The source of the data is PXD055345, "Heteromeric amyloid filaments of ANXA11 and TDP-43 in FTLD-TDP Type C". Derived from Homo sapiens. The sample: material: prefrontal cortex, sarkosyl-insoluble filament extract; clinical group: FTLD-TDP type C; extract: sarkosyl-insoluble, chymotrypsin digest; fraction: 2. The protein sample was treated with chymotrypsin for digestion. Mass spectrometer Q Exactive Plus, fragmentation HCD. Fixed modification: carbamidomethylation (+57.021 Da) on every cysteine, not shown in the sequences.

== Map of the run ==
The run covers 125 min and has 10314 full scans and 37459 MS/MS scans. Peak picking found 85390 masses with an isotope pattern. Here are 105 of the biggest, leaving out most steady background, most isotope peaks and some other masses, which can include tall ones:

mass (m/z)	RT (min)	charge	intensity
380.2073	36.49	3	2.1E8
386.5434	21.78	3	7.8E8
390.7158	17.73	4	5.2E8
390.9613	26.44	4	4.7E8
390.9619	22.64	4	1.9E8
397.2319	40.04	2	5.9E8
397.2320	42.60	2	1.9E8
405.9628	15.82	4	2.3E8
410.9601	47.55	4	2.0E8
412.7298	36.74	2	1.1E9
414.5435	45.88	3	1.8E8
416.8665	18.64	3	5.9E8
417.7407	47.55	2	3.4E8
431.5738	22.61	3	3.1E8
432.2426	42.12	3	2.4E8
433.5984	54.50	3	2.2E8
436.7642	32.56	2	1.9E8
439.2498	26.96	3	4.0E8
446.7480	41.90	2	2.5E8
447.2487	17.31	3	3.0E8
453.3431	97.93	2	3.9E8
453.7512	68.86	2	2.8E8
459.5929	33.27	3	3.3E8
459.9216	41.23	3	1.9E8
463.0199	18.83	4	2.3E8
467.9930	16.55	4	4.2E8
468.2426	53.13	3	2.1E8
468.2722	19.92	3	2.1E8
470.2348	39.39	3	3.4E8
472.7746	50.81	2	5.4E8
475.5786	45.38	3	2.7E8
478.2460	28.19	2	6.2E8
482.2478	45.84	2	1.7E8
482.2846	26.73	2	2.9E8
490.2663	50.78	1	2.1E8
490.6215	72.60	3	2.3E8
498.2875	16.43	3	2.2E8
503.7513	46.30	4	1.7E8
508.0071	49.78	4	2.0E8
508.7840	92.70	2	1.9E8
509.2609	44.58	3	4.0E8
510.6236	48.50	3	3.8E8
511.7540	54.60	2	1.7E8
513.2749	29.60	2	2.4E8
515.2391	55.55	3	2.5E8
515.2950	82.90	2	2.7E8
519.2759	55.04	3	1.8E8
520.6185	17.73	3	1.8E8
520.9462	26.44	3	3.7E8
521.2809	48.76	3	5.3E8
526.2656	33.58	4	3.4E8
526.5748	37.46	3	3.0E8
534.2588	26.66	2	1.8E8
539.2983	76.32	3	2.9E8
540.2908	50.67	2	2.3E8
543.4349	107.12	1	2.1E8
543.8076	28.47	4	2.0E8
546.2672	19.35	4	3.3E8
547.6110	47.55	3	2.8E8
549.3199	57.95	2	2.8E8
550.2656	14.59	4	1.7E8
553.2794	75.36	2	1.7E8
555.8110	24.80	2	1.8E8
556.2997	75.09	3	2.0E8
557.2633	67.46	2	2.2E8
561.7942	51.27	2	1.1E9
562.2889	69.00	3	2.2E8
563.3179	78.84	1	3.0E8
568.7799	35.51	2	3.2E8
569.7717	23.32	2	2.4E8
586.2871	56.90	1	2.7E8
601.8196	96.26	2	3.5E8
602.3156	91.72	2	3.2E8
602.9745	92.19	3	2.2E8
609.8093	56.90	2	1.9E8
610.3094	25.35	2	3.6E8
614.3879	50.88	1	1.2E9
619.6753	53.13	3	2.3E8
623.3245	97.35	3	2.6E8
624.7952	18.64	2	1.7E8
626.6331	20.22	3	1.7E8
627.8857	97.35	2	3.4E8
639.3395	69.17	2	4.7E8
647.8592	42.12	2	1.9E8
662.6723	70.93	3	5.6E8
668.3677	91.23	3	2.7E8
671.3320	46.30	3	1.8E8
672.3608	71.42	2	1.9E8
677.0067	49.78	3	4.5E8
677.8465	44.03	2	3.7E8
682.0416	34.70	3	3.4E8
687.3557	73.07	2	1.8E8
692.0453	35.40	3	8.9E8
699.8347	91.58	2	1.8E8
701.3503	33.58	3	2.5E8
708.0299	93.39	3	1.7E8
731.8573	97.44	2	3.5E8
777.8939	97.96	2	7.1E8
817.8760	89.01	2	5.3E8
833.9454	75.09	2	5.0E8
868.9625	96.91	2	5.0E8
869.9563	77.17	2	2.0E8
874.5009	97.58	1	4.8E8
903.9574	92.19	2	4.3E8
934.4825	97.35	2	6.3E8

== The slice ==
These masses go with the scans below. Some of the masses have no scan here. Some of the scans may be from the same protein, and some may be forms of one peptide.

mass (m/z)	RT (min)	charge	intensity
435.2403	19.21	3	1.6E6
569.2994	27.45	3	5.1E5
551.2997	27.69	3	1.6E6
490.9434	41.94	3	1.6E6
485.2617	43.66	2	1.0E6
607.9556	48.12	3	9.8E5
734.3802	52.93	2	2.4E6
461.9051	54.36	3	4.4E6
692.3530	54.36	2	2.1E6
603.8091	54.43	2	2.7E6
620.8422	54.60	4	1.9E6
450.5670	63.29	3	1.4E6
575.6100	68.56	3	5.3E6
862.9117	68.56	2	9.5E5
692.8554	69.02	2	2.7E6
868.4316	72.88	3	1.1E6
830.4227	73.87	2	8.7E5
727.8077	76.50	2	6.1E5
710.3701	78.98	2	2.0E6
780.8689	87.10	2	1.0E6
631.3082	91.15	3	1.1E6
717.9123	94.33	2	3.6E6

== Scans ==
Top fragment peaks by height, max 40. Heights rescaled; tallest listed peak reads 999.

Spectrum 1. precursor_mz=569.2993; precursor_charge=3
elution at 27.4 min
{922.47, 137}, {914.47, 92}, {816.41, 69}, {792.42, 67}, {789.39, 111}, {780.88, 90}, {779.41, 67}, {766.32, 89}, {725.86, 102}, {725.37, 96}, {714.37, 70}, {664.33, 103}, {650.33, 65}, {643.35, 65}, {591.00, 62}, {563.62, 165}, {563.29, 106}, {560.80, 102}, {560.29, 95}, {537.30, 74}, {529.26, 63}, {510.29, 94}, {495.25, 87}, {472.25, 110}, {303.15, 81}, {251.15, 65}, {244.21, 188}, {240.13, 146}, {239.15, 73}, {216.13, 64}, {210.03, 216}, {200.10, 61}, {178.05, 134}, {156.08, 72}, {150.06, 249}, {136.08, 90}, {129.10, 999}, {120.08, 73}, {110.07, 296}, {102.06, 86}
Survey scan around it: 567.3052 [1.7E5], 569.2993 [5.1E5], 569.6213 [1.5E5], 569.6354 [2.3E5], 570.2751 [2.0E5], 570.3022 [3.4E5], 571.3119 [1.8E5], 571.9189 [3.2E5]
Possible sequences: unidentified

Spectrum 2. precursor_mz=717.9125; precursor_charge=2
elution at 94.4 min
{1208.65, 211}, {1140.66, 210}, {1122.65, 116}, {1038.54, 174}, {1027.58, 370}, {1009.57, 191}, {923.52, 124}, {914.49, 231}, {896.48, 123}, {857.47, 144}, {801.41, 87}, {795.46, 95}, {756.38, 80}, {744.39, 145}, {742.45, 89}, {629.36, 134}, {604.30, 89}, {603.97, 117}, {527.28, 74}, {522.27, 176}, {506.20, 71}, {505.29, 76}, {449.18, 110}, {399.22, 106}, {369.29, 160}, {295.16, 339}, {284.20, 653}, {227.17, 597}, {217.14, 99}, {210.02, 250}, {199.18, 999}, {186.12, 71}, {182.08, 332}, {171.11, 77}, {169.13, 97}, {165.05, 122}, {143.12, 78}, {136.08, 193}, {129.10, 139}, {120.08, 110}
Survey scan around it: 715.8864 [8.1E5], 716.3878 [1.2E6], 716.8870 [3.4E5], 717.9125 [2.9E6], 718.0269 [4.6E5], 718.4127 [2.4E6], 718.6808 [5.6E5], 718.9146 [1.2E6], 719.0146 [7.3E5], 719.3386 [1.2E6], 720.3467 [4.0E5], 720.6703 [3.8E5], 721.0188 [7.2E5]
Possible sequences:
  ILGLDGAGKTTILY (99%)
Source protein: ADP-ribosylation factor-like protein 1 (ARL1, P40616)
Labelled peaks:
136.08  Y immonium
143.12  int(LG-CO)
171.11  int(LG)
182.08  y1
186.12  int(GK)
199.18  a2
227.17  b2
284.20  b3
295.16  y2
399.22  int(LGLD)
505.29  b11-H2O^2+
795.46  y7
923.52  y9
1009.57  b11-H2O
1027.58  b11
1038.54  y10
1122.65  b12-H2O
1140.66  b12
1208.65  y12

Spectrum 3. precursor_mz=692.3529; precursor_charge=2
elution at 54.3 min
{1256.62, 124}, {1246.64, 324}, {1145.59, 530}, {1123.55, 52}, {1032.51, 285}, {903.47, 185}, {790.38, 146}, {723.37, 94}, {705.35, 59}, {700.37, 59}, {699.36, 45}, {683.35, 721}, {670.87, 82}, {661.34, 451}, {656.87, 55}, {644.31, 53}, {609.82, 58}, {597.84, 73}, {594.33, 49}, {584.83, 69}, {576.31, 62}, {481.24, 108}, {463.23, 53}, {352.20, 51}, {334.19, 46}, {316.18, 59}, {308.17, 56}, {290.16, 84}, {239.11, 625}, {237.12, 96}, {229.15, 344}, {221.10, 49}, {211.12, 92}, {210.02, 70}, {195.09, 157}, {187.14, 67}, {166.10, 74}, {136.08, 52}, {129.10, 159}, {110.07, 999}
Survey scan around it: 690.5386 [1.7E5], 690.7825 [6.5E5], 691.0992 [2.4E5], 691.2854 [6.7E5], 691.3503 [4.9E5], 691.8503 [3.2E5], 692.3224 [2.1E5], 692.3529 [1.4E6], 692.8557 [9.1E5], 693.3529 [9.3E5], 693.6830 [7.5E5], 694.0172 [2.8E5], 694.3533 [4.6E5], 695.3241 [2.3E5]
Possible sequences:
  HTIELEPNRQF (99%)
Source protein: Protein pelota homolog (PELO, Q9BRX2)
Labelled peaks:
110.07  H immonium
211.12  a2
221.10  b2-H2O
239.11  b2
334.19  b3-H2O
352.20  b3
463.23  b4-H2O
481.24  b4
576.31  b5-H2O
594.33  b5
609.82  b10^2+
644.31  y5-NH3
661.34  y5
683.35  parent-H2O^2+
705.35  b6-H2O
723.37  b6
790.38  y6
903.47  y7
1032.51  y8
1145.59  y9
1246.64  y10

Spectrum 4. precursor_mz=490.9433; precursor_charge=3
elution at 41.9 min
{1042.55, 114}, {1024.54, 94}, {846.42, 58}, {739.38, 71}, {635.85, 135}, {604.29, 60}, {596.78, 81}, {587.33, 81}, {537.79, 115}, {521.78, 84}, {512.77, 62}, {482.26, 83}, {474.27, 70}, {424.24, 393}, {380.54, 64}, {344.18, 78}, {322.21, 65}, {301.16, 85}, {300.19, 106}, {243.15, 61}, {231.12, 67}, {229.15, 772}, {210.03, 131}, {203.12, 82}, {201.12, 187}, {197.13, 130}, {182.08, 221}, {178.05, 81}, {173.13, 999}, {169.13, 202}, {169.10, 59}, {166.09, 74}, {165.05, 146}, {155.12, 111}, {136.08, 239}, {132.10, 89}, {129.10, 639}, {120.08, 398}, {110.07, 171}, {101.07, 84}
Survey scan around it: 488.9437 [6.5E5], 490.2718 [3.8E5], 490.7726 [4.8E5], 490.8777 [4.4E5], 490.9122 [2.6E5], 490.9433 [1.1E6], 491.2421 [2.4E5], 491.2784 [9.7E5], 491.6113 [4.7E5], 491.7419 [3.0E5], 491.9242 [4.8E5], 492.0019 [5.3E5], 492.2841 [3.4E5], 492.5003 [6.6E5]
Possible sequences:
  SLPVNKTDTSKAPL (90%)
Source protein: Autophagy-related protein 2 homolog B (ATG2B, Q96BY7)
Labelled peaks:
132.10  y1
173.13  a2
201.12  b2
229.15  y2
300.19  y3
424.24  y12^3+
537.79  y10^2+
587.33  y11^2+
635.85  y12^2+

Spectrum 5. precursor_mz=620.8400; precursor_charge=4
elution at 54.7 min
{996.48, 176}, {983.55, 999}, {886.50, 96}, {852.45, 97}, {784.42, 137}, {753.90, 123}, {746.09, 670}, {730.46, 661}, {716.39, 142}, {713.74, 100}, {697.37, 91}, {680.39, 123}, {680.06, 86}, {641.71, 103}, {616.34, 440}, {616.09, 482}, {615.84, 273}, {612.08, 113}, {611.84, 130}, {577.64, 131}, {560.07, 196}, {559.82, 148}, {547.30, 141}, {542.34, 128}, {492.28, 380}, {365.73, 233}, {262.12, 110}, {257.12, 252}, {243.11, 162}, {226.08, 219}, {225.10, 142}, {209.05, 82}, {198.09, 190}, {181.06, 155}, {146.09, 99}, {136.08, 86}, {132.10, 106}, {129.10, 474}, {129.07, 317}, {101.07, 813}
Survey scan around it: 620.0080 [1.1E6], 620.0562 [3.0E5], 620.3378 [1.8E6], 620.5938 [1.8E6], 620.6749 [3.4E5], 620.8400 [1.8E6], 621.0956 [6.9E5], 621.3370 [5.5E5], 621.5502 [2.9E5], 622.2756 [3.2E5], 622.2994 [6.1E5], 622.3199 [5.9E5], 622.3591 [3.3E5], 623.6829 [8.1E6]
Possible sequences:
  QNPTDVARSN[Deamidated]PKSPQKPIVRVF picked at isotope +1 (55%)
  other (45%)
Source protein: Serine/threonine-protein kinase B-raf (BRAF, P15056), if the peptide is right
Labelled peaks:
101.07  a1
225.10  b2-H2O
226.08  b2-NH3
243.11  b2
365.73  y6^2+
542.34  y9^2+
560.07  y20^4+
616.09  parent-H2O^4+
616.34  parent-H2O^4+ M+1
730.46  y6

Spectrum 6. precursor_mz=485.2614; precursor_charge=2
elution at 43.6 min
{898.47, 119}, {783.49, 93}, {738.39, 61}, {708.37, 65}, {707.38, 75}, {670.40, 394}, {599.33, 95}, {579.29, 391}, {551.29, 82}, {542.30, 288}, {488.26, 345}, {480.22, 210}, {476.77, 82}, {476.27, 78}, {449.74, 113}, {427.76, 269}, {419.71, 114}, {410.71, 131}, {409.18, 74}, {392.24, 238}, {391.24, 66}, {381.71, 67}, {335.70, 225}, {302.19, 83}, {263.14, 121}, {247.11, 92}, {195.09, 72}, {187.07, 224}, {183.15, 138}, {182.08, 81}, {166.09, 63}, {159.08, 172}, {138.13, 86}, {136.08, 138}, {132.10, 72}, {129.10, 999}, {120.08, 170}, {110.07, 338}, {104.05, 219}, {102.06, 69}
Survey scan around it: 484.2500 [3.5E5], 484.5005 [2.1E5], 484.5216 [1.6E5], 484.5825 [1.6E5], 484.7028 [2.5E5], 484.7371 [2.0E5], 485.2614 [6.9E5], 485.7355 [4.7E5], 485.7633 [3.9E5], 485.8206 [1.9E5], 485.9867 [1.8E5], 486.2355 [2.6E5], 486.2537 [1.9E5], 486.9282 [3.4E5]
Possible sequences:
  HGDVAVKML (99%)
Source protein: Serine/threonine-protein kinase B-raf (BRAF, P15056)
Labelled peaks:
104.05  M immonium
110.07  H immonium
132.10  y1
195.09  b2
263.14  y2
391.24  y3
409.18  b4
410.71  b8-H2O^2+
419.71  b8^2+
480.22  b5
551.29  a6
579.29  b6
707.38  b7

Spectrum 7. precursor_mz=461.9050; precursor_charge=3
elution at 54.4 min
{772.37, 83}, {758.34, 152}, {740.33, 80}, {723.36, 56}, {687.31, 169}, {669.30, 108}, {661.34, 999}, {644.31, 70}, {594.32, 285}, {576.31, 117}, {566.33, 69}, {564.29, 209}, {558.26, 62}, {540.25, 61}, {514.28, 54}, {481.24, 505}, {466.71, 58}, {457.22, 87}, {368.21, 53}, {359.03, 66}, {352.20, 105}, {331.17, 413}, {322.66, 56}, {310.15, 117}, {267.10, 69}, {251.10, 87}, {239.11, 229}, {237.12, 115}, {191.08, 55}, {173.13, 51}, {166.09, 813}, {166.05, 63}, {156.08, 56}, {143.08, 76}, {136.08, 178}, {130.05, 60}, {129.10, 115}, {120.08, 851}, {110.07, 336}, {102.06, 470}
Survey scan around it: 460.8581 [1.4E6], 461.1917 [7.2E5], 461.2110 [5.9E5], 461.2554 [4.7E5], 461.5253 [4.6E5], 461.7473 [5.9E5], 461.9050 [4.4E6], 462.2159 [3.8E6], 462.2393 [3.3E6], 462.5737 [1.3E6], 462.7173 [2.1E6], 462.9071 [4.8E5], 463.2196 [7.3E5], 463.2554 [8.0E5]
The same neutral mass as scan 3, in a different charge state and at about the same time. The peaks in common include scan 3's b2, b3, b4, b5, b6 and y5.
Possible sequences:
  HTIELEPNRQF (99%)
Source protein: Protein pelota homolog (PELO, Q9BRX2)
Labelled peaks:
102.06  E immonium
110.07  H immonium
120.08  F immonium
166.09  y1
239.11  b2
322.66  y5-NH3^2+
331.17  y5^2+
352.20  b3
368.21  int(PNR)
481.24  b4
564.29  y4
566.33  a5
576.31  b5-H2O
594.32  b5
644.31  y5-NH3
661.34  y5
723.36  b6
772.37  y6-H2O

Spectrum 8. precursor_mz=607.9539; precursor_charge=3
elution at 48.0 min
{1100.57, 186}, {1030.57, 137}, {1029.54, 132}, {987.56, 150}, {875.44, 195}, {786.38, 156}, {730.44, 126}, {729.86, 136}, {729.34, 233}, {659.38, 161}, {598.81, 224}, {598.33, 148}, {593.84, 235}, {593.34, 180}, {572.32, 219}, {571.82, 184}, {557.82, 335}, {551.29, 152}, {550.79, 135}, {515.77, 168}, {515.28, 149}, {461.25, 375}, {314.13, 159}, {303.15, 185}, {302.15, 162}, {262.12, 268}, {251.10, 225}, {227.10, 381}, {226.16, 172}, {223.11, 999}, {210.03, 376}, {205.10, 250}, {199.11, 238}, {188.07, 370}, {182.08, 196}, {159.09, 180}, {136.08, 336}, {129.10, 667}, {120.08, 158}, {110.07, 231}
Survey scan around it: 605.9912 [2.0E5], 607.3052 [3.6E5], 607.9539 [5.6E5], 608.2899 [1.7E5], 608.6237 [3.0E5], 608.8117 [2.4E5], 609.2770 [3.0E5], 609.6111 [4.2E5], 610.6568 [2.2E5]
Possible sequences:
  SYNPKQNDSERLQGW (90%)
Source protein: Phosphatidylinositol-3,5-bisphosphate 3-phosphatase MTMR6 (MTMR6, Q9Y217)
Labelled peaks:
136.08  Y immonium
159.09  W immonium
205.10  y1
223.11  a2
251.10  b2
262.12  y2
786.38  y13^2+
875.44  y7

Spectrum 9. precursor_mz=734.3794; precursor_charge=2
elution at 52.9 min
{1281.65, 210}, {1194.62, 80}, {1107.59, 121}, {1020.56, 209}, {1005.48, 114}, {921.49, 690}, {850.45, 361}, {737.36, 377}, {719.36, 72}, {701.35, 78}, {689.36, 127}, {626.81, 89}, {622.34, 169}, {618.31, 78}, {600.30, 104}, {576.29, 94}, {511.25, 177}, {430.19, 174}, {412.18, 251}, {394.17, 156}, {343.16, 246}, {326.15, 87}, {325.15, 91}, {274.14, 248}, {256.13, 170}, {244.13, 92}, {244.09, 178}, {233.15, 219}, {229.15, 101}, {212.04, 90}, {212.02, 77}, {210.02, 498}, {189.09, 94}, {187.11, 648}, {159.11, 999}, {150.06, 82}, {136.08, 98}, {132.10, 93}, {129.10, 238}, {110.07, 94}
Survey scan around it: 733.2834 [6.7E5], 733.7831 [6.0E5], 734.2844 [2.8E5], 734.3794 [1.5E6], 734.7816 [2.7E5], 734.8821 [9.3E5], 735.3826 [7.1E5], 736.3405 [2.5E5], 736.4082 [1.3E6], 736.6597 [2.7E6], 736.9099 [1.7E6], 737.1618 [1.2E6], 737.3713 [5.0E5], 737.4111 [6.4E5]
Possible sequences:
  SVSSSVALDKSSSTL (99%)
Source protein: Autophagy-related protein 2 homolog B (ATG2B, Q96BY7)
Labelled peaks:
132.10  y1
159.11  a2
187.11  b2
189.09  int(ST)
233.15  y2
244.13  int(DK)
256.13  b3-H2O
274.14  b3
343.16  b4-H2O
430.19  b5-H2O
600.30  b7-H2O
618.31  b7
622.34  y6
719.36  y7-H2O
737.36  y7
850.45  y8
921.49  y9
1020.56  y10
1107.59  y11
1194.62  y12
1281.65  y13

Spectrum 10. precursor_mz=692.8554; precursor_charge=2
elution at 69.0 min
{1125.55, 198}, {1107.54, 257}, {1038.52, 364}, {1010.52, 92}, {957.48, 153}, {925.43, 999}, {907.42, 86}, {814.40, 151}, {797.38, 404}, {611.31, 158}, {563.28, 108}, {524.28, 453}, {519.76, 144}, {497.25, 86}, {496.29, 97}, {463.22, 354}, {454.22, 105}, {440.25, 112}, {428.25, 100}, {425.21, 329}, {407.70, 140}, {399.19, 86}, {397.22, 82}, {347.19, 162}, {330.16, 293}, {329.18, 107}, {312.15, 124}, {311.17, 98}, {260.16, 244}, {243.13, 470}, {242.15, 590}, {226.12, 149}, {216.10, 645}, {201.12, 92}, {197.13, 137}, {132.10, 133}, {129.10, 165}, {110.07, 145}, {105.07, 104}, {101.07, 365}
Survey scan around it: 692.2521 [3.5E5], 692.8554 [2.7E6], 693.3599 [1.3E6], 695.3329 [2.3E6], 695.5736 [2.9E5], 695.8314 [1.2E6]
Possible sequences:
  SSLHVSGEQLSQL (99%)
Source protein: Protein pelota homolog (PELO, Q9BRX2)
Labelled peaks:
101.07  Q immonium
110.07  H immonium
132.10  y1
201.12  int(SL)
216.10  int(SQ)
242.15  y2-H2O
243.13  y2-NH3
260.16  y2
329.18  y3-H2O
330.16  y3-NH3
347.19  y3
397.22  a4
399.19  b8^2+
425.21  b4
454.22  b9-H2O^2+
463.22  b9^2+
496.29  a5
519.76  b10^2+
524.28  b5
563.28  b11^2+
611.31  b6
797.38  b8
907.42  b9-H2O
925.43  b9
1010.52  a10
1038.52  b10
1107.54  b11-H2O
1125.55  b11

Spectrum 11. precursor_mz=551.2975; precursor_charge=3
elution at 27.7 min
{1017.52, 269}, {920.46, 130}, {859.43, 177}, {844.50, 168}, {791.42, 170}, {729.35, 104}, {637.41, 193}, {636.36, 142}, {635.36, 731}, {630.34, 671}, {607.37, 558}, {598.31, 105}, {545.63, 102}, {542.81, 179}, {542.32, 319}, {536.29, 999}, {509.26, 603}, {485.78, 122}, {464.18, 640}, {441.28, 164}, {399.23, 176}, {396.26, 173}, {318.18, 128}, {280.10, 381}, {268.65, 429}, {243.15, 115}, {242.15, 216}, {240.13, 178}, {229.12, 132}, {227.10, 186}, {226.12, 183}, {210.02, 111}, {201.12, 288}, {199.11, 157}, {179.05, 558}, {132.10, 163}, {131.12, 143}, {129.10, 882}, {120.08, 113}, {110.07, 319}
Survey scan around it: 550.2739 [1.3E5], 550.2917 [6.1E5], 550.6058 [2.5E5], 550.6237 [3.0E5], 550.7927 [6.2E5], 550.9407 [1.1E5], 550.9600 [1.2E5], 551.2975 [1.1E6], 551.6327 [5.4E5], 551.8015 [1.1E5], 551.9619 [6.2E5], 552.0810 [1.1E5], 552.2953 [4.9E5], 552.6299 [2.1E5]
Possible sequences:
  RIEHVPENSKTGTAL (90%)
Source protein: Autophagy-related protein 2 homolog B (ATG2B, Q96BY7)
Labelled peaks:
110.07  H immonium
132.10  y1
268.65  b4^2+
318.18  b5^2+
399.23  b3
509.26  y10^2+
536.29  b4
607.37  a5
635.36  b5
791.42  y8
920.46  y9
1017.52  y10

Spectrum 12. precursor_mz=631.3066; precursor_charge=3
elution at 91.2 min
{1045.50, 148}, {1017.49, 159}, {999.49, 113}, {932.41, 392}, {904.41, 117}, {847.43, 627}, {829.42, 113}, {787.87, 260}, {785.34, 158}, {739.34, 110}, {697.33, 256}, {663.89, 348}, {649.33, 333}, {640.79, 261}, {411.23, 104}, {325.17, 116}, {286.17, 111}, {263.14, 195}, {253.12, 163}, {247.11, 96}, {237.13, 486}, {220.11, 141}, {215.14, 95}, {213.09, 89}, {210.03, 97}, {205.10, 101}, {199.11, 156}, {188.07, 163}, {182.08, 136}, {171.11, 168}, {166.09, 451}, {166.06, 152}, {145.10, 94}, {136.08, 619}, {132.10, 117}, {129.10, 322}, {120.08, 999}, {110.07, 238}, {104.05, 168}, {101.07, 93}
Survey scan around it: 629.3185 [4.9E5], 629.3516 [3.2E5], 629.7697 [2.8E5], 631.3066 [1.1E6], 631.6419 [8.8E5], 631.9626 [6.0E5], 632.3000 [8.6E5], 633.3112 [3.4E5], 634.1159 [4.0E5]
Possible sequences:
  GMRDPPMFIPTPVDRY (90%)
Source protein: Nuclear pore complex protein Nup205 (NUP205, Q92621)
Labelled peaks:
104.05  M immonium
120.08  F immonium
136.08  Y immonium
171.11  int(PT-CO)
182.08  y1
199.11  int(PT)
213.09  int(DP)
325.17  y5^2+
649.33  y5
785.34  b7
829.42  y7-H2O
847.43  y7
904.41  a8
932.41  b8
1017.49  a9
1045.50  b9

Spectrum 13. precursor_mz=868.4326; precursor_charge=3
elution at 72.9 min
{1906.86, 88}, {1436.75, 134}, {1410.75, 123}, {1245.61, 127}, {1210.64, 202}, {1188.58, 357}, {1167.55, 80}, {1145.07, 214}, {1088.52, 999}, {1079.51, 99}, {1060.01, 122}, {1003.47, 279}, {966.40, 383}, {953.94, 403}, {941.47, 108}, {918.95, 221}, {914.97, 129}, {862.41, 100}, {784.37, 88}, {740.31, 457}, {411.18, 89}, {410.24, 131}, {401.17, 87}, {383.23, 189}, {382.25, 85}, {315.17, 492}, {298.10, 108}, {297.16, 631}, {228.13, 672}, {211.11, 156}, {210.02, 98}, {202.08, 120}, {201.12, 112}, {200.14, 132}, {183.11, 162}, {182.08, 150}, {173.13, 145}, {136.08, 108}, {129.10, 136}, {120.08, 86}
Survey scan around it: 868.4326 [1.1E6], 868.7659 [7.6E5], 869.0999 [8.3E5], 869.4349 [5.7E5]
Possible sequences:
  INSIGIVPSVREKEDPEPSTDGTY (90%)
Source protein: Prenylcysteine oxidase 1 (PCYOX1, Q9UHG3)
Labelled peaks:
136.08  Y immonium
173.13  int(SI-CO)
182.08  y1
183.11  int(SI-H2O)
200.14  a2
201.12  int(SI)
202.08  int(NS)
211.11  b2-NH3
228.13  b2
297.16  b3-H2O
315.17  b3
383.23  int(VPSV)
401.17  int(PSTD)
410.24  b4-H2O
740.31  y7
953.94  y17^2+
966.40  y9
1003.47  y18^2+
1060.01  y19^2+
1079.51  y20-H2O^2+
1088.52  y20^2+
1145.07  y21^2+
1188.58  y22^2+
1906.86  y17

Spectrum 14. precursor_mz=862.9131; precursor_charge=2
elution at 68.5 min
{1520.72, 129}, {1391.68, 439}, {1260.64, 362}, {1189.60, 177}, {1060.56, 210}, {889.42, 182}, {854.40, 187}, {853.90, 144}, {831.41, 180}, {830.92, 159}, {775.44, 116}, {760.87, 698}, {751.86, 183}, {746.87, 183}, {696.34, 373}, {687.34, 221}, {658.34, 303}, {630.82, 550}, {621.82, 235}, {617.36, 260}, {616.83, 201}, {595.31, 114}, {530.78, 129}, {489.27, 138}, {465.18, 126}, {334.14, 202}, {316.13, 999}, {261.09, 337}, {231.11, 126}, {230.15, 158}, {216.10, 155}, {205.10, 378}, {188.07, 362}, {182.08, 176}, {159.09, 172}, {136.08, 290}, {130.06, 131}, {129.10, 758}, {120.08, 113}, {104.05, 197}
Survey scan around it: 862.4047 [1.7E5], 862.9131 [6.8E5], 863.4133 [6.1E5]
Possible sequences:
  KTSATKGTGLDEAMEW (99%)
Source protein: ADP-ribosylation factor-like protein 1 (ARL1, P40616)
Labelled peaks:
104.05  M immonium
159.09  W immonium
205.10  y1
216.10  int(GTG)
230.15  b2
261.09  int(ME)
316.13  y2-H2O
334.14  y2
465.18  y3
489.27  b5
530.78  b11^2+
595.31  b12^2+
617.36  b6
621.82  b13-H2O^2+
630.82  b13^2+
687.34  b14-H2O^2+
696.34  b14^2+
751.86  b15-H2O^2+
760.87  b15^2+
853.90  parent-H2O^2+
854.40  parent-NH3^2+
1060.56  b11
1189.60  b12
1260.64  b13
1391.68  b14
1520.72  b15

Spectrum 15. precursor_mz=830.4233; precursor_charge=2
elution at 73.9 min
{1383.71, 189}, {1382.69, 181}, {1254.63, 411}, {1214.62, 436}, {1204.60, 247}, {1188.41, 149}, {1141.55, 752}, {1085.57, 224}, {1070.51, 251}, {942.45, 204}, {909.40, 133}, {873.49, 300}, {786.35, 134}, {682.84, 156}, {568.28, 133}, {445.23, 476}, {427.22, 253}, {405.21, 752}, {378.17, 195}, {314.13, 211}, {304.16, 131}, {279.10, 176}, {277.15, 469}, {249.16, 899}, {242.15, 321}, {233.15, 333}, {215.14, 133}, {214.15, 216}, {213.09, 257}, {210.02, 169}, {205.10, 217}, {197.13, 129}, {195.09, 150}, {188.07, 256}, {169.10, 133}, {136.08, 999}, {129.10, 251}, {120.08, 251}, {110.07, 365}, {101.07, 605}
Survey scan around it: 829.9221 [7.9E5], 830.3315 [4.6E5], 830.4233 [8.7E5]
Possible sequences:
  YLQIAQRPDEPDTL picked at isotope +1 (99%)
Source protein: Nuclear pore complex protein Nup205 (NUP205, Q92621)
Labelled peaks:
101.07  Q immonium
136.08  Y immonium
213.09  int(PD)
214.15  int(LQ-CO)
215.14  y2-H2O
233.15  y2
242.15  int(LQ)
249.16  a2
277.15  b2
314.13  int(PDT)
405.21  b3
427.22  y4-H2O
445.23  y4
682.84  y12-H2O^2+
786.35  y7
873.49  b7
942.45  y8
1070.51  y9
1085.57  b9
1141.55  y10
1214.62  b10
1254.63  y11
1382.69  y12

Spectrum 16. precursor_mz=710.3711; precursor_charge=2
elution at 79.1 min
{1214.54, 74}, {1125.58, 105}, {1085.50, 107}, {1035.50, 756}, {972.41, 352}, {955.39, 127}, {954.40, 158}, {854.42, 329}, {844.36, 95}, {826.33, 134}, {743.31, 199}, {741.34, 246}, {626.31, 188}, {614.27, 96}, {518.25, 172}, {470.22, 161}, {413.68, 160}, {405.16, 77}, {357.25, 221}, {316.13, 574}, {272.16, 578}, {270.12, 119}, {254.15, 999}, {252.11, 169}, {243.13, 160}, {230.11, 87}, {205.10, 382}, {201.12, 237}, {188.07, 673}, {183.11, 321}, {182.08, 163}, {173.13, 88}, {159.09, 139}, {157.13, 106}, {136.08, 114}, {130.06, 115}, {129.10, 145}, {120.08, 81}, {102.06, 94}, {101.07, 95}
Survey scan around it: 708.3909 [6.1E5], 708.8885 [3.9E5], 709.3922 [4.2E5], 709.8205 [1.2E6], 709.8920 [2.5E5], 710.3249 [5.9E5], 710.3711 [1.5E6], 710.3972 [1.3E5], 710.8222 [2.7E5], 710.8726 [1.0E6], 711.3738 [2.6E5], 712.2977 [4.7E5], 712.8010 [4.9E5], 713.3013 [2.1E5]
Possible sequences:
  ISALPEDKGVDLY (90%)
Source protein: EKC/KEOPS complex subunit TP53RK (TP53RK, Q96S44)
Labelled peaks:
102.06  E immonium
136.08  Y immonium
173.13  a2
182.08  y1
183.11  b2-H2O
201.12  b2
254.15  b3-H2O
272.16  b3
470.22  int(PEDK)
518.25  y9^2+
626.31  int(PEDKGV)
1035.50  y9
1125.58  b11

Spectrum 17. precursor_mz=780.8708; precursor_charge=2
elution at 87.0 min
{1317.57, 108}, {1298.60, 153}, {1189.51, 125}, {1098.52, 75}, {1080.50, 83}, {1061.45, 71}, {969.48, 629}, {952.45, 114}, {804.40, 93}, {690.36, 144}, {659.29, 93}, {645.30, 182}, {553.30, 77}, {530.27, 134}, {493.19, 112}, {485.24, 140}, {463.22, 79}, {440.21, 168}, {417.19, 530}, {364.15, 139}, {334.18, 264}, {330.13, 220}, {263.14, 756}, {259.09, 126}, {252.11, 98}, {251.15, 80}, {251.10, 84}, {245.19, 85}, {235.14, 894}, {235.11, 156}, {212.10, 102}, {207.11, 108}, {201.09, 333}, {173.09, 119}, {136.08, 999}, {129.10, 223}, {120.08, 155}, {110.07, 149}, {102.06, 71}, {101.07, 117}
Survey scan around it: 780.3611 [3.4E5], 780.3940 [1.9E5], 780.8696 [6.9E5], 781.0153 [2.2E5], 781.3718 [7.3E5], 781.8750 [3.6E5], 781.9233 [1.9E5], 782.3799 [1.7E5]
Possible sequences:
  VYAEEPNIDIHNF (99%)
Source protein: Probable phospholipid-transporting ATPase IIA (ATP9A, O75110)
Labelled peaks:
102.06  E immonium
110.07  H immonium
120.08  F immonium
136.08  Y immonium
173.09  int(AE-CO)
201.09  int(AE)
207.11  int(YA-CO)
212.10  int(PN)
235.11  int(YA)
235.14  a2
251.15  int(IH)
252.11  int(HN)
259.09  int(EE)
263.14  b2
330.13  int(AEE)
334.18  b3
364.15  int(YAE)
417.19  y3
440.21  int(PNID)
463.22  b4
485.24  y8^2+
493.19  int(YAEE)
530.27  y4
553.30  int(PNIDI)
645.30  y5
690.36  int(PNIDIH)
952.45  y8-NH3
969.48  y8
1080.50  y9-H2O
1098.52  y9
1298.60  y11

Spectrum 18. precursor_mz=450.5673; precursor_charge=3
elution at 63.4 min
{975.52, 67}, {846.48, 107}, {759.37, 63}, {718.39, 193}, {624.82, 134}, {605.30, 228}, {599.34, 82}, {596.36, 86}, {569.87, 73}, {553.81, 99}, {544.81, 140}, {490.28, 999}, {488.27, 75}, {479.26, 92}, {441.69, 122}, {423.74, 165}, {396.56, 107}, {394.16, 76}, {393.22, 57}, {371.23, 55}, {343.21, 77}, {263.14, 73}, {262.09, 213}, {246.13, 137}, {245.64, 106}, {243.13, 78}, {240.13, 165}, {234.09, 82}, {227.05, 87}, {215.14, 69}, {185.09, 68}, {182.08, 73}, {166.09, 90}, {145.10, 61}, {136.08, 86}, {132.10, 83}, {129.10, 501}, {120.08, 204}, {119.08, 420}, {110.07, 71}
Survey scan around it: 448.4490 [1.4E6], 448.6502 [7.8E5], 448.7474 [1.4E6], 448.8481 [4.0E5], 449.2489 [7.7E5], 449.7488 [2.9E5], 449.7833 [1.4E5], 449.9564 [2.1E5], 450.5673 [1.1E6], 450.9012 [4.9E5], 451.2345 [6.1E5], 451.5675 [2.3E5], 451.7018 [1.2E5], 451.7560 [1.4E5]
Possible sequences:
  TCIEKIDPARF (99%)
Source protein: Autophagy-related protein 2 homolog B (ATG2B, Q96BY7)
Labelled peaks:
120.08  F immonium
166.09  y1
215.14  int(IE-CO)
234.09  a2
243.13  int(IE)
245.64  y4^2+
262.09  b2
371.23  int(IEK)
393.22  y3
423.74  y7^2+
479.26  y8-H2O^2+
488.27  y8^2+
490.28  y4
544.81  y9^2+
605.30  y5
624.82  y10^2+
718.39  y6
846.48  y7
975.52  y8

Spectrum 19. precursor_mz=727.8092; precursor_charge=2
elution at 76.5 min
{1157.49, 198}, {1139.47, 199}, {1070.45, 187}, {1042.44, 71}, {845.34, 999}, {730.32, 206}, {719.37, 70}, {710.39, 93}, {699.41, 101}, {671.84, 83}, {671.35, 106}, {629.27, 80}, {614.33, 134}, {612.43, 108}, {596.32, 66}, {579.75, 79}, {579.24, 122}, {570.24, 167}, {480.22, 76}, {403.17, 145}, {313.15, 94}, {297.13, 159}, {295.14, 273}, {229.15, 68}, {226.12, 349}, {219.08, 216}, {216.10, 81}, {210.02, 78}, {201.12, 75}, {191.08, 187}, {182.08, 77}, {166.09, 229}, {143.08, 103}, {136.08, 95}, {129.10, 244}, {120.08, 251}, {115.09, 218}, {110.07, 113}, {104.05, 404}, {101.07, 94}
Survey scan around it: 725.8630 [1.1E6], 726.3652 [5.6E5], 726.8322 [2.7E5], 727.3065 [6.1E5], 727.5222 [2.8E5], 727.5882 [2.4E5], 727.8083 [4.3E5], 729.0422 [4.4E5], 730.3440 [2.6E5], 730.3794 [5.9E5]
Possible sequences:
  DMRPETDPQSMF picked at isotope +1 (99%)
Source protein: Nuclear pore complex protein Nup205 (NUP205, Q92621)
Labelled peaks:
101.07  Q immonium
104.05  M immonium
120.08  F immonium
166.09  y1
216.10  int(QS)
219.08  a2
226.12  int(PQ)
295.14  int(PQS-H2O)
297.13  y2
313.15  int(PQS)
403.17  b3
570.24  b10-H2O^2+
629.27  b5
730.32  b6
845.34  b7
1070.45  b9
1139.47  b10-H2O
1157.49  b10

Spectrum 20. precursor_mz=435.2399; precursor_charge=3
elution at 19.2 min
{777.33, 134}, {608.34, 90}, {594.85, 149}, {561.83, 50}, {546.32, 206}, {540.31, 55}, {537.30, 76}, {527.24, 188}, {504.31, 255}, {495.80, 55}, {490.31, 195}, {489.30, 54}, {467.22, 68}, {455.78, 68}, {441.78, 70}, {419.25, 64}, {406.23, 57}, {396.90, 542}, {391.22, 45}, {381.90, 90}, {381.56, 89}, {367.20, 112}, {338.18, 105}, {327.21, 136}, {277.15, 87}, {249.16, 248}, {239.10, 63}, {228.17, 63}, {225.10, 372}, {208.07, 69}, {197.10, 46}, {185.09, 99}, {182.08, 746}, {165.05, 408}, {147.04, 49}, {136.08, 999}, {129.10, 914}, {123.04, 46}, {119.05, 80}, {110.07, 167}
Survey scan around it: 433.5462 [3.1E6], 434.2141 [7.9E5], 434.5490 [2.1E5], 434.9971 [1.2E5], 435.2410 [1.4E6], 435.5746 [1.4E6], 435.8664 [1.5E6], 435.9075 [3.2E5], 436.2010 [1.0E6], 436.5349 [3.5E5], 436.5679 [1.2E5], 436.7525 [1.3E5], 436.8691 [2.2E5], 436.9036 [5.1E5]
Possible sequences:
  SHIETKAAVKGY (99%)
Source protein: Malate dehydrogenase, mitochondrial (MDH2, P40926)
Labelled peaks:
110.07  H immonium
136.08  Y immonium
182.08  y1
197.10  a2
225.10  b2
228.17  int(VK)
239.10  y2
338.18  b3
367.20  y3
406.23  y11^3+
419.25  y8^2+
467.22  b4
537.30  y5
540.31  y10^2+
608.34  y6

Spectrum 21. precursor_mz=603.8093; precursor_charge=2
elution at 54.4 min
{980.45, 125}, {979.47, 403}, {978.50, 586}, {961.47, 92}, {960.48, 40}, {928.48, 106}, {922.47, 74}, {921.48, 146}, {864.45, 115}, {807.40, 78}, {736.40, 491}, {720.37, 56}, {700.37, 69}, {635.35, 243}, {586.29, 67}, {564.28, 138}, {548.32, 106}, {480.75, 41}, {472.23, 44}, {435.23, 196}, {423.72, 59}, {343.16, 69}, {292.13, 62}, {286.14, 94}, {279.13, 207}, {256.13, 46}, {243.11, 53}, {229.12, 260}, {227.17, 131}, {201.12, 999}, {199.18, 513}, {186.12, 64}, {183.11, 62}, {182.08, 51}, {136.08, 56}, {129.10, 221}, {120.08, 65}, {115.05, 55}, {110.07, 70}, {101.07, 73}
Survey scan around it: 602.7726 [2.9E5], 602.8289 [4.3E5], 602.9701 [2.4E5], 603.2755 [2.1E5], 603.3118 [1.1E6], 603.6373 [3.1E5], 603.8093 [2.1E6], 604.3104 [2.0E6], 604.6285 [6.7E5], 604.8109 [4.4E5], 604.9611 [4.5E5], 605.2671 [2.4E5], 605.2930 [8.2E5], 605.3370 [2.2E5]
Possible sequences:
  DLGGQTSIRPY (99%)
Source protein: ADP-ribosylation factor-like protein 1 (ARL1, P40616)
Labelled peaks:
101.07  Q immonium
115.05  int(GG)
136.08  Y immonium
182.08  y1
201.12  a2
229.12  b2
243.11  int(GGQ)
279.13  y2
286.14  b3
343.16  b4
423.72  y7-H2O^2+
435.23  y3
480.75  y9-H2O^2+
548.32  y4
635.35  y5
736.40  y6
864.45  y7
921.48  y8
928.48  b9
961.47  y9-NH3
978.50  y9

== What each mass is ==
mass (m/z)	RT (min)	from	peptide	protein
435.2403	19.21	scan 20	SHIETKAAVKGY	MDH2
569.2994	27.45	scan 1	unknown	-
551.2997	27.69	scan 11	RIEHVPENSKTGTAL	ATG2B
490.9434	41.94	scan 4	SLPVNKTDTSKAPL	ATG2B
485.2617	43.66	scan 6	HGDVAVKML	BRAF
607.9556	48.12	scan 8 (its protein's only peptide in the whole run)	SYNPKQNDSERLQGW	MTMR6 (rests on one peptide)
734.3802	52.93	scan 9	SVSSSVALDKSSSTL	ATG2B
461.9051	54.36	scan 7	HTIELEPNRQF	PELO
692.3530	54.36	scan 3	HTIELEPNRQF	PELO
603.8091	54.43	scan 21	DLGGQTSIRPY	ARL1
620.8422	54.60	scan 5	QNPTDVARSN[Deamidated]PKSPQKPIVRVF picked at isotope +1 (uncertain)	BRAF, if the peptide is right
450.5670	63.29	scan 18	TCIEKIDPARF	ATG2B
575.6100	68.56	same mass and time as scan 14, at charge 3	KTSATKGTGLDEAMEW	ARL1
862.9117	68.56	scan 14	KTSATKGTGLDEAMEW	ARL1
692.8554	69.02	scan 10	SSLHVSGEQLSQL	PELO
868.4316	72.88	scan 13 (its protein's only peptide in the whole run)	INSIGIVPSVREKEDPEPSTDGTY	PCYOX1 (rests on one peptide)
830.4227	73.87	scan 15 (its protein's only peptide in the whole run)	YLQIAQRPDEPDTL picked at isotope +1	NUP205 (rests on one peptide)
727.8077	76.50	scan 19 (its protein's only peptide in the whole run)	DMRPETDPQSMF picked at isotope +1	NUP205 (rests on one peptide)
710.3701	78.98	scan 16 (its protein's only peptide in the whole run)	ISALPEDKGVDLY	TP53RK (rests on one peptide)
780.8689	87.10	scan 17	VYAEEPNIDIHNF	ATP9A
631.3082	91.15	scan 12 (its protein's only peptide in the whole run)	GMRDPPMFIPTPVDRY	NUP205 (rests on one peptide)
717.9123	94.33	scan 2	ILGLDGAGKTTILY	ARL1

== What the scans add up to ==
- Scans 2, 14 and 21: 3 peptides of ADP-ribosylation factor-like protein 1 (ARL1, P40616). These scans cover residues 22-35, 67-77 and 157-172 of its 181 residues.
- Scans 3, 7 and 10: 2 peptides of Protein pelota homolog (PELO, Q9BRX2). These scans cover residues 100-110 and 347-359 of its 385 residues.
- Scans 4, 9, 11 and 18: 4 peptides of Autophagy-related protein 2 homolog B (ATG2B, Q96BY7). These scans cover residues 174-188, 545-555, 1266-1280 and 1526-1539 of its 2078 residues.
- Scans 12, 15 and 19: 3 peptides of Nuclear pore complex protein Nup205 (NUP205, Q92621). These scans cover residues 1428-1441 and 1589-1616 of its 2012 residues.